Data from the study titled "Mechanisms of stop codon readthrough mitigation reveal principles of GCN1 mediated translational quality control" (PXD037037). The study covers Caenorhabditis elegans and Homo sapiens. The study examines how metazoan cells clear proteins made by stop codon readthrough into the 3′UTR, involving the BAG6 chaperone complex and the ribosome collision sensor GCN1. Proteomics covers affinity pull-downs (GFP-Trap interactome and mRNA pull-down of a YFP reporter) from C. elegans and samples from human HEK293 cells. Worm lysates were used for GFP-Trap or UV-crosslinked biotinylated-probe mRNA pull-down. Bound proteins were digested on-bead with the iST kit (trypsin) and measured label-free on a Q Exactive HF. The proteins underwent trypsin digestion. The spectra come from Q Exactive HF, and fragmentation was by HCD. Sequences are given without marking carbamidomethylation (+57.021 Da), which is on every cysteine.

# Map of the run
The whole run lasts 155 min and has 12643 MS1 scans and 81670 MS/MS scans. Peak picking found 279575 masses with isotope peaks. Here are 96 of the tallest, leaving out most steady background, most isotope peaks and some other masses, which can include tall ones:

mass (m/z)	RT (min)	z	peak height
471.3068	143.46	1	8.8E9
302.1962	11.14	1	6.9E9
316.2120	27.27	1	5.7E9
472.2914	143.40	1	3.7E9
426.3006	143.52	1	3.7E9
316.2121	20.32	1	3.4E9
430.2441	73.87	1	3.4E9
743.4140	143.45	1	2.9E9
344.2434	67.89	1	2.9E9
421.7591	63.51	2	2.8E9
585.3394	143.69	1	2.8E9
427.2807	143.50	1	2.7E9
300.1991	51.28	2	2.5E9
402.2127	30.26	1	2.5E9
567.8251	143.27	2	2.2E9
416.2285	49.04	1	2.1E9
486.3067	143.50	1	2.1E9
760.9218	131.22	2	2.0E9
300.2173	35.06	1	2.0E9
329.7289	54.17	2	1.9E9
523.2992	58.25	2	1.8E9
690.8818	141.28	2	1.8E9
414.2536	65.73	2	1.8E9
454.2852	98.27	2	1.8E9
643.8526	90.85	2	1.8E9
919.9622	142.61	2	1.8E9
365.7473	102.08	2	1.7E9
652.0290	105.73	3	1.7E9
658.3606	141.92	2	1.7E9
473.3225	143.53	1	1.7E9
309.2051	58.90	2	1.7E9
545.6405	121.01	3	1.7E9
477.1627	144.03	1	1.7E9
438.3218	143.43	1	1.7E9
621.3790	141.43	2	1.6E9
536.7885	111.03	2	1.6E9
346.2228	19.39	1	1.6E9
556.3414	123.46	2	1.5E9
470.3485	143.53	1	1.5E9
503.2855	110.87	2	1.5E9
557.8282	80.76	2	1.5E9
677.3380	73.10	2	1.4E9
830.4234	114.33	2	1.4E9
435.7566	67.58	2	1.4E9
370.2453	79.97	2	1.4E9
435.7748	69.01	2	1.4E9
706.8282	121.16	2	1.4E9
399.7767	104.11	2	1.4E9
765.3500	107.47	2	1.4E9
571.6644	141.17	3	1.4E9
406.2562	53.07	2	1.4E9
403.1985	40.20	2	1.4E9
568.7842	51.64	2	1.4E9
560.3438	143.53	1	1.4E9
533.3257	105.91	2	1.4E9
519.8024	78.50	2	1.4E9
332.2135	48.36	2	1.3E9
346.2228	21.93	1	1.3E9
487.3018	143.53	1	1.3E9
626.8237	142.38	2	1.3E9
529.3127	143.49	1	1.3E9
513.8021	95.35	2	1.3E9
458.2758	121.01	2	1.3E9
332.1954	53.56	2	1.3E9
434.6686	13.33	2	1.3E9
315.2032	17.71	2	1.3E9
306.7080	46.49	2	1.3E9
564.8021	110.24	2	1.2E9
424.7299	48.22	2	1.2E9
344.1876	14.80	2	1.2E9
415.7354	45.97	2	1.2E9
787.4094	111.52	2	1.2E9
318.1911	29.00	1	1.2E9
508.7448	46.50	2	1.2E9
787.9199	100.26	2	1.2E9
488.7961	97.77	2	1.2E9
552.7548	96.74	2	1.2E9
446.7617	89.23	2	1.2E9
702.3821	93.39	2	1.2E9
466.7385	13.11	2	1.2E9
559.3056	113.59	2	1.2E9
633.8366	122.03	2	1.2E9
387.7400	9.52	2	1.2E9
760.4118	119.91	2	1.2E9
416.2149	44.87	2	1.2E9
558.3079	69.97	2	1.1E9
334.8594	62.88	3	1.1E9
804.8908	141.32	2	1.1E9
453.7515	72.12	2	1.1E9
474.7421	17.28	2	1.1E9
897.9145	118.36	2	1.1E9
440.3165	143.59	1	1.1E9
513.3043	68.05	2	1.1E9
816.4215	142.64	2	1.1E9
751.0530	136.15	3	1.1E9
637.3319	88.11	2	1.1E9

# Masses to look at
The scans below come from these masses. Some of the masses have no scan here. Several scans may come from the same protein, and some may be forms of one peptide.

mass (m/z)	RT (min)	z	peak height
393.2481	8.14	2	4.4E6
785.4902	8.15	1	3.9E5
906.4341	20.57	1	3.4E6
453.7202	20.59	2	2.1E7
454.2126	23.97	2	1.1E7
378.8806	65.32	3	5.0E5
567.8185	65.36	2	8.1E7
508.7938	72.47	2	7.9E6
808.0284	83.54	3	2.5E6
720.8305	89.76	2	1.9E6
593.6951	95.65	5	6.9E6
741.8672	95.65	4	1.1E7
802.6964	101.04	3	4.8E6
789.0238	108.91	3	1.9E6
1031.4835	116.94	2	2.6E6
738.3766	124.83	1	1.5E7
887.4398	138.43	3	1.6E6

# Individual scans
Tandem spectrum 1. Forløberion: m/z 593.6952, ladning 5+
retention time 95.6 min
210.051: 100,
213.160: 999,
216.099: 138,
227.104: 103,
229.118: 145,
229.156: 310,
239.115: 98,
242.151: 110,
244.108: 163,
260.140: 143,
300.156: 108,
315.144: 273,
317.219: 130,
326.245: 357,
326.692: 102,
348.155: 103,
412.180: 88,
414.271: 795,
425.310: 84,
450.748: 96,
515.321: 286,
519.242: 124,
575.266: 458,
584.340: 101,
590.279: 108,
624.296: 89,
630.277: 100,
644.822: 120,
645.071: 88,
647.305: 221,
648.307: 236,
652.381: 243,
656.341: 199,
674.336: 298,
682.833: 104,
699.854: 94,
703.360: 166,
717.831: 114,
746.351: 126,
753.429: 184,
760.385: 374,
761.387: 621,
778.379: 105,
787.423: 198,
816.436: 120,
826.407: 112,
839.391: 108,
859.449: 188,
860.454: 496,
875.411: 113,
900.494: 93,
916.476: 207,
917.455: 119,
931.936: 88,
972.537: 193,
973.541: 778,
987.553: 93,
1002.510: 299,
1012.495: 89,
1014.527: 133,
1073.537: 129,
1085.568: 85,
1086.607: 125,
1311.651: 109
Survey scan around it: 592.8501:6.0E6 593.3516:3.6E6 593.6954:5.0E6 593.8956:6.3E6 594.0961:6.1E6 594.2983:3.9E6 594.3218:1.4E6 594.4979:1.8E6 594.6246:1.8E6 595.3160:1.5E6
Likeliest peptide: TTWGAVGHGALYHSQSPEANFTHTPGLK
Posterior probability: 90%
Other contenders: none in contention
Fragment assignments: {"y4": 414.27, "y5": 515.32, "int WGA": 315.14, "y6": 652.38, "y12^2+": 656.34, "y7": 753.43, "y9": 1014.53, "y3": 317.22, "int GAL": 242.15, "y12": 1311.65, "prec-NH3^5+": 590.28, "y6^2+": 326.69, "y8^2+": 450.75, "y13^2+": 699.85, "y8": 900.49, "int PEAN": 412.18, "b18-NH3^2+": 931.94, "y10": 1085.57}
Further peaks fit a co-eluting peptide: VLLVLQEQDK/2 at m/z 592.85, with b2 213.16, b3 326.25, b4 425.31, y4 519.24, y6 760.39, y7 859.45, y8 972.54

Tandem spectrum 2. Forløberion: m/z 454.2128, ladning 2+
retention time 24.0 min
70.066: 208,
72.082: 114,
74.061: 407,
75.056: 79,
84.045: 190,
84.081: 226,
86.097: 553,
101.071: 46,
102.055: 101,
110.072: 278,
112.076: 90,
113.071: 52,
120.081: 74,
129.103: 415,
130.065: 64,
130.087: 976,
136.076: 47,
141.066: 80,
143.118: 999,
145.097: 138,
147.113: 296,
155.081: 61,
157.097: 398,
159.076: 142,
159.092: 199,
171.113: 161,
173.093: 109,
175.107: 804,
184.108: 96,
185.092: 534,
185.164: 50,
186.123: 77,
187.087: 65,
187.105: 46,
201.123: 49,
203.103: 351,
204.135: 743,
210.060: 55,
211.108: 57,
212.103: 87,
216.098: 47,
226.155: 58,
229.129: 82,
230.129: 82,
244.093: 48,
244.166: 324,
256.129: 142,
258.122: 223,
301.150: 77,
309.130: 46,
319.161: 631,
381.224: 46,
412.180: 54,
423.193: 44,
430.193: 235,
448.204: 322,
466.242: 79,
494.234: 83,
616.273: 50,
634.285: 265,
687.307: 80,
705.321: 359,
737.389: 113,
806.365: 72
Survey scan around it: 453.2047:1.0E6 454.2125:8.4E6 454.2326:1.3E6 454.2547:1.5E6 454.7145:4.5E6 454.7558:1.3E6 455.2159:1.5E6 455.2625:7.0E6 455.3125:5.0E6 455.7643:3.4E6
Likeliest peptide: TTAWEN(deam)GK
Posterior probability: 99%
Other contenders: none in contention
Fragment assignments: {"y1-NH3": 130.09, "a2": 175.11, "y2": 204.14, "y3": 319.16, "b2-H2O": 185.09, "y1-H2O": 129.10, "a1": 74.06, "y6": 705.32, "b2": 203.10, "y4": 448.20, "y1": 147.11, "y5": 634.29, "y4-H2O": 430.19, "imm. K-NH3": 84.08, "int AW": 258.12, "imm. W": 159.09, "imm. E-H2O": 84.05, "b3-H2O": 256.13, "int TA-CO": 145.10, "int TA": 173.09, "imm. E": 102.06, "int AW-CO": 230.13, "y6-H2O": 687.31, "y2-H2O": 186.12, "y3-H2O": 301.15, "y7": 806.37, "int TA-H2O": 155.08, "y5-H2O": 616.27, "y5-NH3^2+": 309.13, "y2-NH3": 187.11}

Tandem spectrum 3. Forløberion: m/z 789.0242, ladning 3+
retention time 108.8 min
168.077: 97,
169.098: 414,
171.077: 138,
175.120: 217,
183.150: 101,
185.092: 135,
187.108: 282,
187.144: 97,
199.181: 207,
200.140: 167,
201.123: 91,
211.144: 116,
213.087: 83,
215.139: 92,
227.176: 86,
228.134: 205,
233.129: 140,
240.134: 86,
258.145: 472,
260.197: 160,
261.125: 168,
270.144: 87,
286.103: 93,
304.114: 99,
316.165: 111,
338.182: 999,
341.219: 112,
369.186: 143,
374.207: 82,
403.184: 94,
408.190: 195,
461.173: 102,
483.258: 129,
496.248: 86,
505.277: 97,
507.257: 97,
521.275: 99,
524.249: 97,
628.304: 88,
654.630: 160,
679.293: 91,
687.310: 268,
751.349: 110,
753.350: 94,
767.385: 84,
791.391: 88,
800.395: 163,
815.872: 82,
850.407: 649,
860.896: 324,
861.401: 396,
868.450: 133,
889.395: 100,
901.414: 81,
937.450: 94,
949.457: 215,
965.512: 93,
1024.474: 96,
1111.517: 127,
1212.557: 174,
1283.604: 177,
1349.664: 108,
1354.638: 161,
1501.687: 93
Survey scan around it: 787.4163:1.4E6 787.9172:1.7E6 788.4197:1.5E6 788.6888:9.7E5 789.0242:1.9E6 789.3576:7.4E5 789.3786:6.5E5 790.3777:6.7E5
Likeliest peptide: VSTDPSM(ox)EFAATSSHIYADYR isolated at M+1
Posterior probability: 95%
Other contenders: none in contention
Fragment assignments: {"y2": 338.18, "b2-H2O": 169.10, "b2": 187.11, "y5": 687.31, "y1": 175.12, "y11": 1283.60, "y10": 1212.56, "y6": 800.40, "y12": 1354.64, "y9": 1111.52, "y13^2+": 751.35, "int PSM(ox)E": 461.17, "y15^2+": 889.40, "int STD": 304.11, "y4": 524.25, "y8": 1024.47, "b4": 403.18, "y7": 937.45, "y13": 1501.69, "int STD-H2O": 286.10, "b3-H2O": 270.14, "y14^2+": 815.87}

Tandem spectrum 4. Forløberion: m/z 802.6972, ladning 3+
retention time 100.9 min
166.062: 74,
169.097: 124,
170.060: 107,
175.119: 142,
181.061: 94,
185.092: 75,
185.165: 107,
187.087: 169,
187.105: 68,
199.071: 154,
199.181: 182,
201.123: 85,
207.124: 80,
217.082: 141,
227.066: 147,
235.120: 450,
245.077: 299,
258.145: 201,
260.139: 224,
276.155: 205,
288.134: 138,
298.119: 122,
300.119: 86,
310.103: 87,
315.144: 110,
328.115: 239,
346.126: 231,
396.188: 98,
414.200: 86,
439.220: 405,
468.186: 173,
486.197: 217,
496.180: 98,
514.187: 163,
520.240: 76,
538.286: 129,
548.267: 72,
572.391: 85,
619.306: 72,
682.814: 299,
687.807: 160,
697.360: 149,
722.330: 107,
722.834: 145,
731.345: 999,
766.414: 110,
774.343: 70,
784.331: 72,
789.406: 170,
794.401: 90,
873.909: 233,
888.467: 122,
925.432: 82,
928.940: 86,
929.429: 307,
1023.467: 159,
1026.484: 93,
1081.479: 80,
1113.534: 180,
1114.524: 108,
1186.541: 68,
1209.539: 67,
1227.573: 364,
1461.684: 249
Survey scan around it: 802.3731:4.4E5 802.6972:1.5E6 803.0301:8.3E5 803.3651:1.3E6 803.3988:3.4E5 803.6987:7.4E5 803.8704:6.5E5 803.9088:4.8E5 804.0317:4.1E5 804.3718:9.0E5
Likeliest peptide: EDTWQGLDPHNSTMQQVYEK
Posterior probability: 99%
Other contenders: none in contention
Fragment assignments: {"y12^2+": 731.35, "int PH": 235.12, "y3": 439.22, "y10": 1227.57, "y16-NH3^2+": 929.43, "b2": 245.08, "y11^2+": 682.81, "y12": 1461.68, "b3-H2O": 328.12, "y15^2+": 873.91, "b3": 346.13, "int TW-CO": 260.14, "y2": 276.16, "y2-H2O": 258.15, "y9": 1113.53, "b4-H2O": 514.19, "b2-H2O": 227.07, "y12-NH3^2+": 722.83, "a2": 217.08, "int TW": 288.13, "y4": 538.29, "int WQ": 315.14, "y12-H2O^2+": 722.33, "y8": 1026.48, "y6": 794.40, "y16-H2O^2+": 928.94, "int QGLD": 414.20, "y7": 925.43, "int PH-CO": 207.12, "int QVYE": 520.24, "y9-H2O^2+": 548.27, "y10-H2O": 1209.54}

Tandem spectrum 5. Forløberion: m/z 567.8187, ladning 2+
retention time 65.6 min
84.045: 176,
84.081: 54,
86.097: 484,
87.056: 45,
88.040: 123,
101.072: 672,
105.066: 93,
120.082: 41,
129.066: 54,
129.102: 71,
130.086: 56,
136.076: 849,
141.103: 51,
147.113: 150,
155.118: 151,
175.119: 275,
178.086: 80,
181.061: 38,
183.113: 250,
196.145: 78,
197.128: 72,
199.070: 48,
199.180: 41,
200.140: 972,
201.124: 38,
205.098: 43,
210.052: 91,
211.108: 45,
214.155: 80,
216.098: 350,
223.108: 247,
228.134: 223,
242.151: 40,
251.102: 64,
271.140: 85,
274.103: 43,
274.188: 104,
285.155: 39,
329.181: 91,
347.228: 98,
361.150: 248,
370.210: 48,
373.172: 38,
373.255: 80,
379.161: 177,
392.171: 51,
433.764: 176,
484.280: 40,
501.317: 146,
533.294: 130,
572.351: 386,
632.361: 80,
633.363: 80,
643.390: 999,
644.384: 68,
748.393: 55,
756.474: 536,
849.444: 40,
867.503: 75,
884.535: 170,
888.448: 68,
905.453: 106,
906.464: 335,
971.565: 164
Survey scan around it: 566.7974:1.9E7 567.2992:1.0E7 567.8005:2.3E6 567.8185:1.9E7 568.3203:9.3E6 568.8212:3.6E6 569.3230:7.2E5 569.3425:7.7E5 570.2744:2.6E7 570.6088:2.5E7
Likeliest peptide: YSQIAAQVVR
Posterior probability: 99%
Other contenders: none in contention
Fragment assignments: {"y6": 643.39, "int QV-CO": 200.14, "imm. Y": 136.08, "imm. Q": 101.07, "y7": 756.47, "imm. L/I": 86.10, "y5": 572.35, "int SQ": 216.10, "y1": 175.12, "b3-H2O": 361.15, "a2": 223.11, "int QV": 228.13, "b3": 379.16, "imm. Q-NH3": 84.05, "y8": 884.54, "y9": 971.57, "y4": 501.32, "y2": 274.19, "int SQI": 329.18, "int AAQ": 271.14, "int QI-CO": 214.16, "y3": 373.26, "y8-NH3": 867.50, "b2": 251.10, "int AAQV": 370.21, "int QI": 242.15}

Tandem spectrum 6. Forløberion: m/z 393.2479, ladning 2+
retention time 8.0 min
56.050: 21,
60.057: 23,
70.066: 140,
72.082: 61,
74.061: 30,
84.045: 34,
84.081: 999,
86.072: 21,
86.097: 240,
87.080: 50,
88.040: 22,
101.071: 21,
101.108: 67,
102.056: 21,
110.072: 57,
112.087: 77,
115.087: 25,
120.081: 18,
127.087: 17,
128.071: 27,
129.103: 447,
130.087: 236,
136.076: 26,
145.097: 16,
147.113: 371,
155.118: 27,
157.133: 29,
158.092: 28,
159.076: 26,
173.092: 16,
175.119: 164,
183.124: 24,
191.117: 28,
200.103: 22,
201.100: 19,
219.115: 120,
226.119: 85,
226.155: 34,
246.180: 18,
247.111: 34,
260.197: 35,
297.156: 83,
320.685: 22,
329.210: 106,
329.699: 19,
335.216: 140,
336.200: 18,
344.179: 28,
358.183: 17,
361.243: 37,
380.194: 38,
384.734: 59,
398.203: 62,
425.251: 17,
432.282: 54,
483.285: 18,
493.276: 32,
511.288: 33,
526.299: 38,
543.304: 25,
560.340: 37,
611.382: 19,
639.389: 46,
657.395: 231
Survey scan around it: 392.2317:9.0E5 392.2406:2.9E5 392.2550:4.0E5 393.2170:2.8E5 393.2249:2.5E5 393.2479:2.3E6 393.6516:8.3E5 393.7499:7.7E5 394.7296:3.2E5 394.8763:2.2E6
Likeliest peptide: KPQATLK
Posterior probability: 99%
Other contenders: none in contention
Fragment assignments: {"imm. K-NH3": 84.08, "y1-H2O": 129.10, "y1": 147.11, "imm. L/I": 86.10, "y1-NH3": 130.09, "y6": 657.40, "imm. P": 70.07, "int PQA": 297.16, "a1": 101.11, "int PQAT": 398.20, "prec-NH3^2+": 384.73, "y4": 432.28, "b6": 639.39, "b5": 526.30, "y3": 361.24, "y5": 560.34, "y2": 260.20, "b2": 226.16, "imm. Q-NH3": 84.05, "int PQATL": 511.29, "imm. T": 74.06, "y6-NH3^2+": 320.69, "imm. Q": 101.07, "b3-H2O": 336.20, "b4": 425.25}

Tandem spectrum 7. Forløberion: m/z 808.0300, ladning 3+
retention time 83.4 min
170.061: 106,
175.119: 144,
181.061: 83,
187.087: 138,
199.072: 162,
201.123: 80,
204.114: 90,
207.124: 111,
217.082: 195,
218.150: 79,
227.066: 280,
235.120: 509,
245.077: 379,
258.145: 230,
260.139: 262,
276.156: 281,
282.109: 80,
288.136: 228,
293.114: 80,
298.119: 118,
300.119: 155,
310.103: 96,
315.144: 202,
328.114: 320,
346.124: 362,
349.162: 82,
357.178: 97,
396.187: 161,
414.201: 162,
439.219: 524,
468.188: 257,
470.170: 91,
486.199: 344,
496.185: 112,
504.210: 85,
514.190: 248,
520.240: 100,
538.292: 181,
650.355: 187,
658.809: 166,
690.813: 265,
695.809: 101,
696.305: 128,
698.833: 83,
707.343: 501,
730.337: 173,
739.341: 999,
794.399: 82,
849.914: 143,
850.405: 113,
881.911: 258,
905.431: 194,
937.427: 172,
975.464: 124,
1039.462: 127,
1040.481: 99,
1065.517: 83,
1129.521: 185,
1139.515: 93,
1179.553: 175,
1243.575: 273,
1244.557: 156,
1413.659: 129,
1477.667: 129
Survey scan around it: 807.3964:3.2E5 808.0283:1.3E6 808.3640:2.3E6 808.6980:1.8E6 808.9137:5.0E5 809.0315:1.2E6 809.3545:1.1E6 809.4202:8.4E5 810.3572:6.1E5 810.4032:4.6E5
Against scan 4, the neutral mass is about 16.00 Da heavier. Recurring here: that scan's b2, b3, y2, y3, y4 and y6. Shifted by that mass, divided by the ion's charge: that scan's y9 to 1129.52, y10 to 1243.58, y11^2+ to 690.81, y12 to 1477.67, y12^2+ to 739.34.
Likeliest peptide: EDTWQGLDPHNSTM(ox)QQVYEK
Posterior probability: 99%
Other contenders: none in contention
Fragment assignments: {"y12^2+": 739.34, "y3": 439.22, "int PH": 235.12, "y12-CH4SO^2+": 707.34, "b2": 245.08, "b3": 346.12, "b3-H2O": 328.11, "y2": 276.16, "b2-H2O": 227.07, "y10": 1243.58, "y11^2+": 690.81, "int TW-CO": 260.14, "y15^2+": 881.91, "b4-H2O": 514.19, "y2-H2O": 258.15, "int TW": 288.14, "int WQ": 315.14, "a2": 217.08, "y9": 1129.52, "y4": 538.29, "y12-H2O^2+": 730.34, "y16-NH3^2+": 937.43, "int QGLD": 414.20, "y15-CH4SO^2+": 849.91, "y12": 1477.67, "int PH-CO": 207.12, "int QVYE": 520.24, "y9-CH4SO": 1065.52, "int PHN": 349.16, "y6": 794.40, "int YE": 293.11}

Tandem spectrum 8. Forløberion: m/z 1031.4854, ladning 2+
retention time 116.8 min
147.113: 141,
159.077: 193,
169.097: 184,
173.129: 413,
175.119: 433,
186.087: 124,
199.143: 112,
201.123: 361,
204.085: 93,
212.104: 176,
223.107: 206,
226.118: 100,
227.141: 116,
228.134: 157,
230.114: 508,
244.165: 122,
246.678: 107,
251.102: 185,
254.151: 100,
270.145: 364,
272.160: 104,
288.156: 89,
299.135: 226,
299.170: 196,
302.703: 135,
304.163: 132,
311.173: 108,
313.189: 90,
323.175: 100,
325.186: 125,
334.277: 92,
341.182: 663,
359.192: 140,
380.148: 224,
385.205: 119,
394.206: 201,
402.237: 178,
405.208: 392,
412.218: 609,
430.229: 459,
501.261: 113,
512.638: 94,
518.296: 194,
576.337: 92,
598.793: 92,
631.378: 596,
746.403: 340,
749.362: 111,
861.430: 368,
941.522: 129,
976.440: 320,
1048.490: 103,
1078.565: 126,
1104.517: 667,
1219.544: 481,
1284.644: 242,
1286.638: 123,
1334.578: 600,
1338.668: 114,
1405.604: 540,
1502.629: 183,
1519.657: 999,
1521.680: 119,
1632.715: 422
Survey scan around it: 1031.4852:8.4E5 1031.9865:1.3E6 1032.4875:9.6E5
Likeliest peptide: SLSAAINADDGADDDLLTER
Posterior probability: 99%
Other contenders: none in contention
Fragment assignments: {"y14": 1519.66, "y10": 1104.52, "b4-H2O": 341.18, "b5-H2O": 412.22, "y12": 1334.58, "y5": 631.38, "y13": 1405.60, "int SAA": 230.11, "y11": 1219.54, "b5": 430.23, "y1": 175.12, "y15": 1632.72, "a2": 173.13, "y3": 405.21, "y7": 861.43, "b3-H2O": 270.15, "b2": 201.12, "y6": 746.40, "int AIN": 299.17, "y4": 518.30, "int SA": 159.08, "y14-NH3": 1502.63, "a5": 402.24, "int SAA-H2O": 212.10, "int IN": 228.13, "b4": 359.19, "y2": 304.16, "int NA": 186.09, "y4-NH3": 501.26, "int LSA": 272.16, "int LSA-H2O": 254.15, "b3": 288.16}

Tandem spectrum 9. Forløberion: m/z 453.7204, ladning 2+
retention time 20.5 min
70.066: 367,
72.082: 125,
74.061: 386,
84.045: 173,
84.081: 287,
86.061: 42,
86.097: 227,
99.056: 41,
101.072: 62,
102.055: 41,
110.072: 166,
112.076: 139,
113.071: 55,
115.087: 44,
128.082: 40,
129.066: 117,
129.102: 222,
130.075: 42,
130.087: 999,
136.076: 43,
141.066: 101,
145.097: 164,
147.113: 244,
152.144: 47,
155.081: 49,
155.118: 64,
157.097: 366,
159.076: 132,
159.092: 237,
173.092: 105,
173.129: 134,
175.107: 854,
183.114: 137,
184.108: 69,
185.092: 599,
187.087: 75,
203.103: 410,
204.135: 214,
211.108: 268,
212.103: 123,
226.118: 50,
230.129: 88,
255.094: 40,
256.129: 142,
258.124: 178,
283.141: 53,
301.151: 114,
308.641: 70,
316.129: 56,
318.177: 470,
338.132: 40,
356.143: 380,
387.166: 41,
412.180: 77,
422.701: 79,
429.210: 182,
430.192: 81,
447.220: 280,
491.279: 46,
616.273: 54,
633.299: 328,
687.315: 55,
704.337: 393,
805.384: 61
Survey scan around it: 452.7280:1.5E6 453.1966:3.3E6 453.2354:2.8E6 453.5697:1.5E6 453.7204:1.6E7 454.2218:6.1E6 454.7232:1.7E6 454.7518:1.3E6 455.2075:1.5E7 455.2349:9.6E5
Compared with scan 2, this peptide measures about 0.98 Da lighter. Recurring here: scan 2's b2, y1 and y2. Moved by the same mass: scan 2's y3 to 318.18, y4 to 447.22, y5 to 633.30, y6 to 704.34, y7 to 805.38.
Likeliest peptide: TTAWENGK
Posterior probability: 99%
Other contenders: none in contention
Fragment assignments: {"y1-NH3": 130.09, "a2": 175.11, "b2-H2O": 185.09, "y3": 318.18, "b2": 203.10, "y6": 704.34, "a1": 74.06, "y5": 633.30, "imm. K-NH3": 84.08, "y4": 447.22, "y1": 147.11, "imm. W": 159.09, "y1-H2O": 129.10, "y2": 204.14, "y4-H2O": 429.21, "int AW": 258.12, "imm. E-H2O": 84.05, "int TA-CO": 145.10, "b3-H2O": 256.13, "y3-NH3": 301.15, "int TA": 173.09, "int AW-CO": 230.13, "y4-NH3": 430.19, "y5-NH3^2+": 308.64, "y7": 805.38, "int WE": 316.13, "y6-NH3": 687.32, "y5-NH3": 616.27, "int TA-H2O": 155.08, "imm. E": 102.06, "int AWE": 387.17}

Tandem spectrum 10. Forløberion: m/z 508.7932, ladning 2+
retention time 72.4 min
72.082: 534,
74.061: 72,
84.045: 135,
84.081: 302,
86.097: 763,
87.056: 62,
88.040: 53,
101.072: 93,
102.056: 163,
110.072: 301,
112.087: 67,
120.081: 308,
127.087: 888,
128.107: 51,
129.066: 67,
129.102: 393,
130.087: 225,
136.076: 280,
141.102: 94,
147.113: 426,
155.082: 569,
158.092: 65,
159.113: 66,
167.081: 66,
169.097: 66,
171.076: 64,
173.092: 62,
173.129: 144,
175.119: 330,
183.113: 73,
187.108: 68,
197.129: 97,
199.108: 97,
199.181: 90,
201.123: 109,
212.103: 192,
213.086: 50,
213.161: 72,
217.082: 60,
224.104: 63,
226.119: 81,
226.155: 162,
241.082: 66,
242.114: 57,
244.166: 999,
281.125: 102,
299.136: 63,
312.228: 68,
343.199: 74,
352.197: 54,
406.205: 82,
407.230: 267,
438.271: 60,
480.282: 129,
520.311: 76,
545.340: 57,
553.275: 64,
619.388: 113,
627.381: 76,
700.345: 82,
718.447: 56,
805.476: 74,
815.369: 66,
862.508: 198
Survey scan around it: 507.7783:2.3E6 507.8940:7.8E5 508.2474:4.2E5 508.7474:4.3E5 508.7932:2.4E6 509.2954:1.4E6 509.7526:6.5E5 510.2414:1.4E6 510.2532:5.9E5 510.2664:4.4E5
Likeliest peptide: GPGSVVLYPK
Posterior probability: 99%
Other contenders: none in contention
Fragment assignments: {"y2": 244.17, "a2": 127.09, "imm. L/I": 86.10, "b2": 155.08, "imm. V": 72.08, "y1": 147.11, "y1-H2O": 129.10, "imm. K-NH3": 84.08, "imm. Y": 136.08, "y3": 407.23, "y1-NH3": 130.09, "y8": 862.51, "b3": 212.10, "y2-H2O": 226.16, "y9^2+": 480.28, "y5": 619.39, "b4-H2O": 281.13, "y4": 520.31, "int GSVV": 343.20, "y7": 805.48, "int VL": 213.16, "int SV": 187.11, "int VVL": 312.23, "int SV-H2O": 169.10, "int SV-CO": 159.11, "b4": 299.14, "int PGS-H2O": 224.10, "int PGS": 242.11, "y6": 718.45}

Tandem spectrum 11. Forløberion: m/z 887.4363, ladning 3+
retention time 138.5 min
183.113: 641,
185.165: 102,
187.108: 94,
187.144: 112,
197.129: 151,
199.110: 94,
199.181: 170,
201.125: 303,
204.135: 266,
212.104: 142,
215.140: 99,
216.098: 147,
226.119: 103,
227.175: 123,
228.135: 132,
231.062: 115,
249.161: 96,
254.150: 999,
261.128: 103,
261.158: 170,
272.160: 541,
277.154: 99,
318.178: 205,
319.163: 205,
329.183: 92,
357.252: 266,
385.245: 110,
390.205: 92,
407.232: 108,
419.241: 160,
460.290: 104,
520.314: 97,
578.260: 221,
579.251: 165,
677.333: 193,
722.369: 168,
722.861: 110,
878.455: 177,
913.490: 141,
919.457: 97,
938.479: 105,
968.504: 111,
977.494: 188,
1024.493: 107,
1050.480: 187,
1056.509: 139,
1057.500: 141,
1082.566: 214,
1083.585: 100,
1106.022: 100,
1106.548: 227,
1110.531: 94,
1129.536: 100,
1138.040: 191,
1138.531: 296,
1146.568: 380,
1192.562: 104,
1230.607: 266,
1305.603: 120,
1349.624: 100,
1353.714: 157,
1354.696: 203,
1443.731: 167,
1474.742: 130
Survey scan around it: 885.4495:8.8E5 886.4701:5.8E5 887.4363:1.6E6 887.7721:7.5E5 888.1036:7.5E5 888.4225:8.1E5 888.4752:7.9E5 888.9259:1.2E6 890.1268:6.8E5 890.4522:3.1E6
Likeliest peptide: LSAIYGGTYM(ox)LDKPVDEIVMENGK isolated at M+1
Posterior probability: 90%
Other contenders: none in contention
Fragment assignments: {"b3-H2O": 254.15, "b2-H2O": 183.11, "b3": 272.16, "b2": 201.13, "a4": 357.25, "y2": 204.14, "y11": 1230.61, "y5": 578.26, "y3": 318.18, "y6": 677.33, "y20^2+": 1138.04, "int GGT": 216.10, "y19^2+": 1056.51, "b4": 385.25, "y20-NH3^2+": 1129.54, "y8": 919.46, "y2-NH3": 187.11}

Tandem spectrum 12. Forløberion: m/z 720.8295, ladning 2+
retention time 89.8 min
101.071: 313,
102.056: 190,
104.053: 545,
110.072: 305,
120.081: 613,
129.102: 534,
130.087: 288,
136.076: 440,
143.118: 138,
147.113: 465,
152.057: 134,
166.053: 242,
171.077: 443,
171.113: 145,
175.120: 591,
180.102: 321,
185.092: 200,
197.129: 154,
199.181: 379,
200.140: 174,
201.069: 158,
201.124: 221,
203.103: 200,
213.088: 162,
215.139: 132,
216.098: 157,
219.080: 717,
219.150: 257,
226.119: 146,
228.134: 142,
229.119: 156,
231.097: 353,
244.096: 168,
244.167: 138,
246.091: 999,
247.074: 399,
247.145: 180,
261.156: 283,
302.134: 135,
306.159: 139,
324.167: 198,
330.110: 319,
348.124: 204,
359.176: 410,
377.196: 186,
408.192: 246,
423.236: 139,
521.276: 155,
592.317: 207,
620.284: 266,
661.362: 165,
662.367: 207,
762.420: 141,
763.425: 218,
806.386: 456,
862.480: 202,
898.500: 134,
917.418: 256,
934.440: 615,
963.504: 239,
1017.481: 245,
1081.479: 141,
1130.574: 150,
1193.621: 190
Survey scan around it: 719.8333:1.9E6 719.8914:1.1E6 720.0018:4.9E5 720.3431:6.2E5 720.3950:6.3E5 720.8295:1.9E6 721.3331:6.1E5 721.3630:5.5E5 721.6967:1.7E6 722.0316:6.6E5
Likeliest peptide: MNLM(ox)QSVNEAMR isolated at M+1
Posterior probability: 99%
Other contenders: none in contention
Fragment assignments: {"b2": 246.09, "y8": 934.44, "y1": 175.12, "imm. M": 104.05, "y7": 806.39, "b3": 359.18, "imm. Q": 101.07, "y5": 620.28, "y8-NH3": 917.42, "y9-CH4SO": 1017.48, "imm. E": 102.06, "y3": 377.20, "y9": 1081.48, "y2": 306.16}

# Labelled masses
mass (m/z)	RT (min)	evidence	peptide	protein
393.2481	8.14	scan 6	KPQATLK	R05D3.6
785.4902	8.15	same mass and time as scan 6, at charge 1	KPQATLK	R05D3.6
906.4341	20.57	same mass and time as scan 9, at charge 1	TTAWENGK	R05D3.6
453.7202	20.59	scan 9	TTAWENGK	R05D3.6
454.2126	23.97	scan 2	TTAWEN(deam)GK	R05D3.6
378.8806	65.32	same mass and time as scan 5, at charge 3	YSQIAAQVVR	R05D3.6
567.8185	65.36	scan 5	YSQIAAQVVR	R05D3.6
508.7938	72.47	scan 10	GPGSVVLYPK	dhgd-1
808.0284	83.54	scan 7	EDTWQGLDPHNSTM(ox)QQVYEK	gdi-1
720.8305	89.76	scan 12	MNLM(ox)QSVNEAMR isolated at M+1	bckd-1b
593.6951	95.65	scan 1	TTWGAVGHGALYHSQSPEANFTHTPGLK	bckd-1b
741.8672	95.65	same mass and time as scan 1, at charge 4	TTWGAVGHGALYHSQSPEANFTHTPGLK	bckd-1b
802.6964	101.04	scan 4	EDTWQGLDPHNSTMQQVYEK	gdi-1
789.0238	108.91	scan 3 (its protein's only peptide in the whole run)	VSTDPSM(ox)EFAATSSHIYADYR isolated at M+1	pyk-2 (rests on one peptide)
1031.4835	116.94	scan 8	SLSAAINADDGADDDLLTER	Protein KRI1 homolog (Q20760)
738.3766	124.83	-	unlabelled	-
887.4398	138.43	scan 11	LSAIYGGTYM(ox)LDKPVDEIVMENGK isolated at M+1	gdi-1

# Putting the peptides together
- Scans 1 and 12: 2 peptides of 2-oxoisovalerate dehydrogenase subunit beta, mitochondrial (bckd-1b, Q93619). These scans cover residues 45-56 and 158-185 of its 366 residues.
- Scans 2, 5, 6 and 9: 3 peptides of Putative ATP synthase subunit epsilon, mitochondrial (R05D3.6, P34539). These scans cover residues 14-23 and 34-48 of its 54 residues.
- Scans 4, 7 and 11: 2 peptides of Rab GDP dissociation inhibitor (gdi-1, Q2V4S2). These scans cover residues 156-175 and 242-265 of its 459 residues.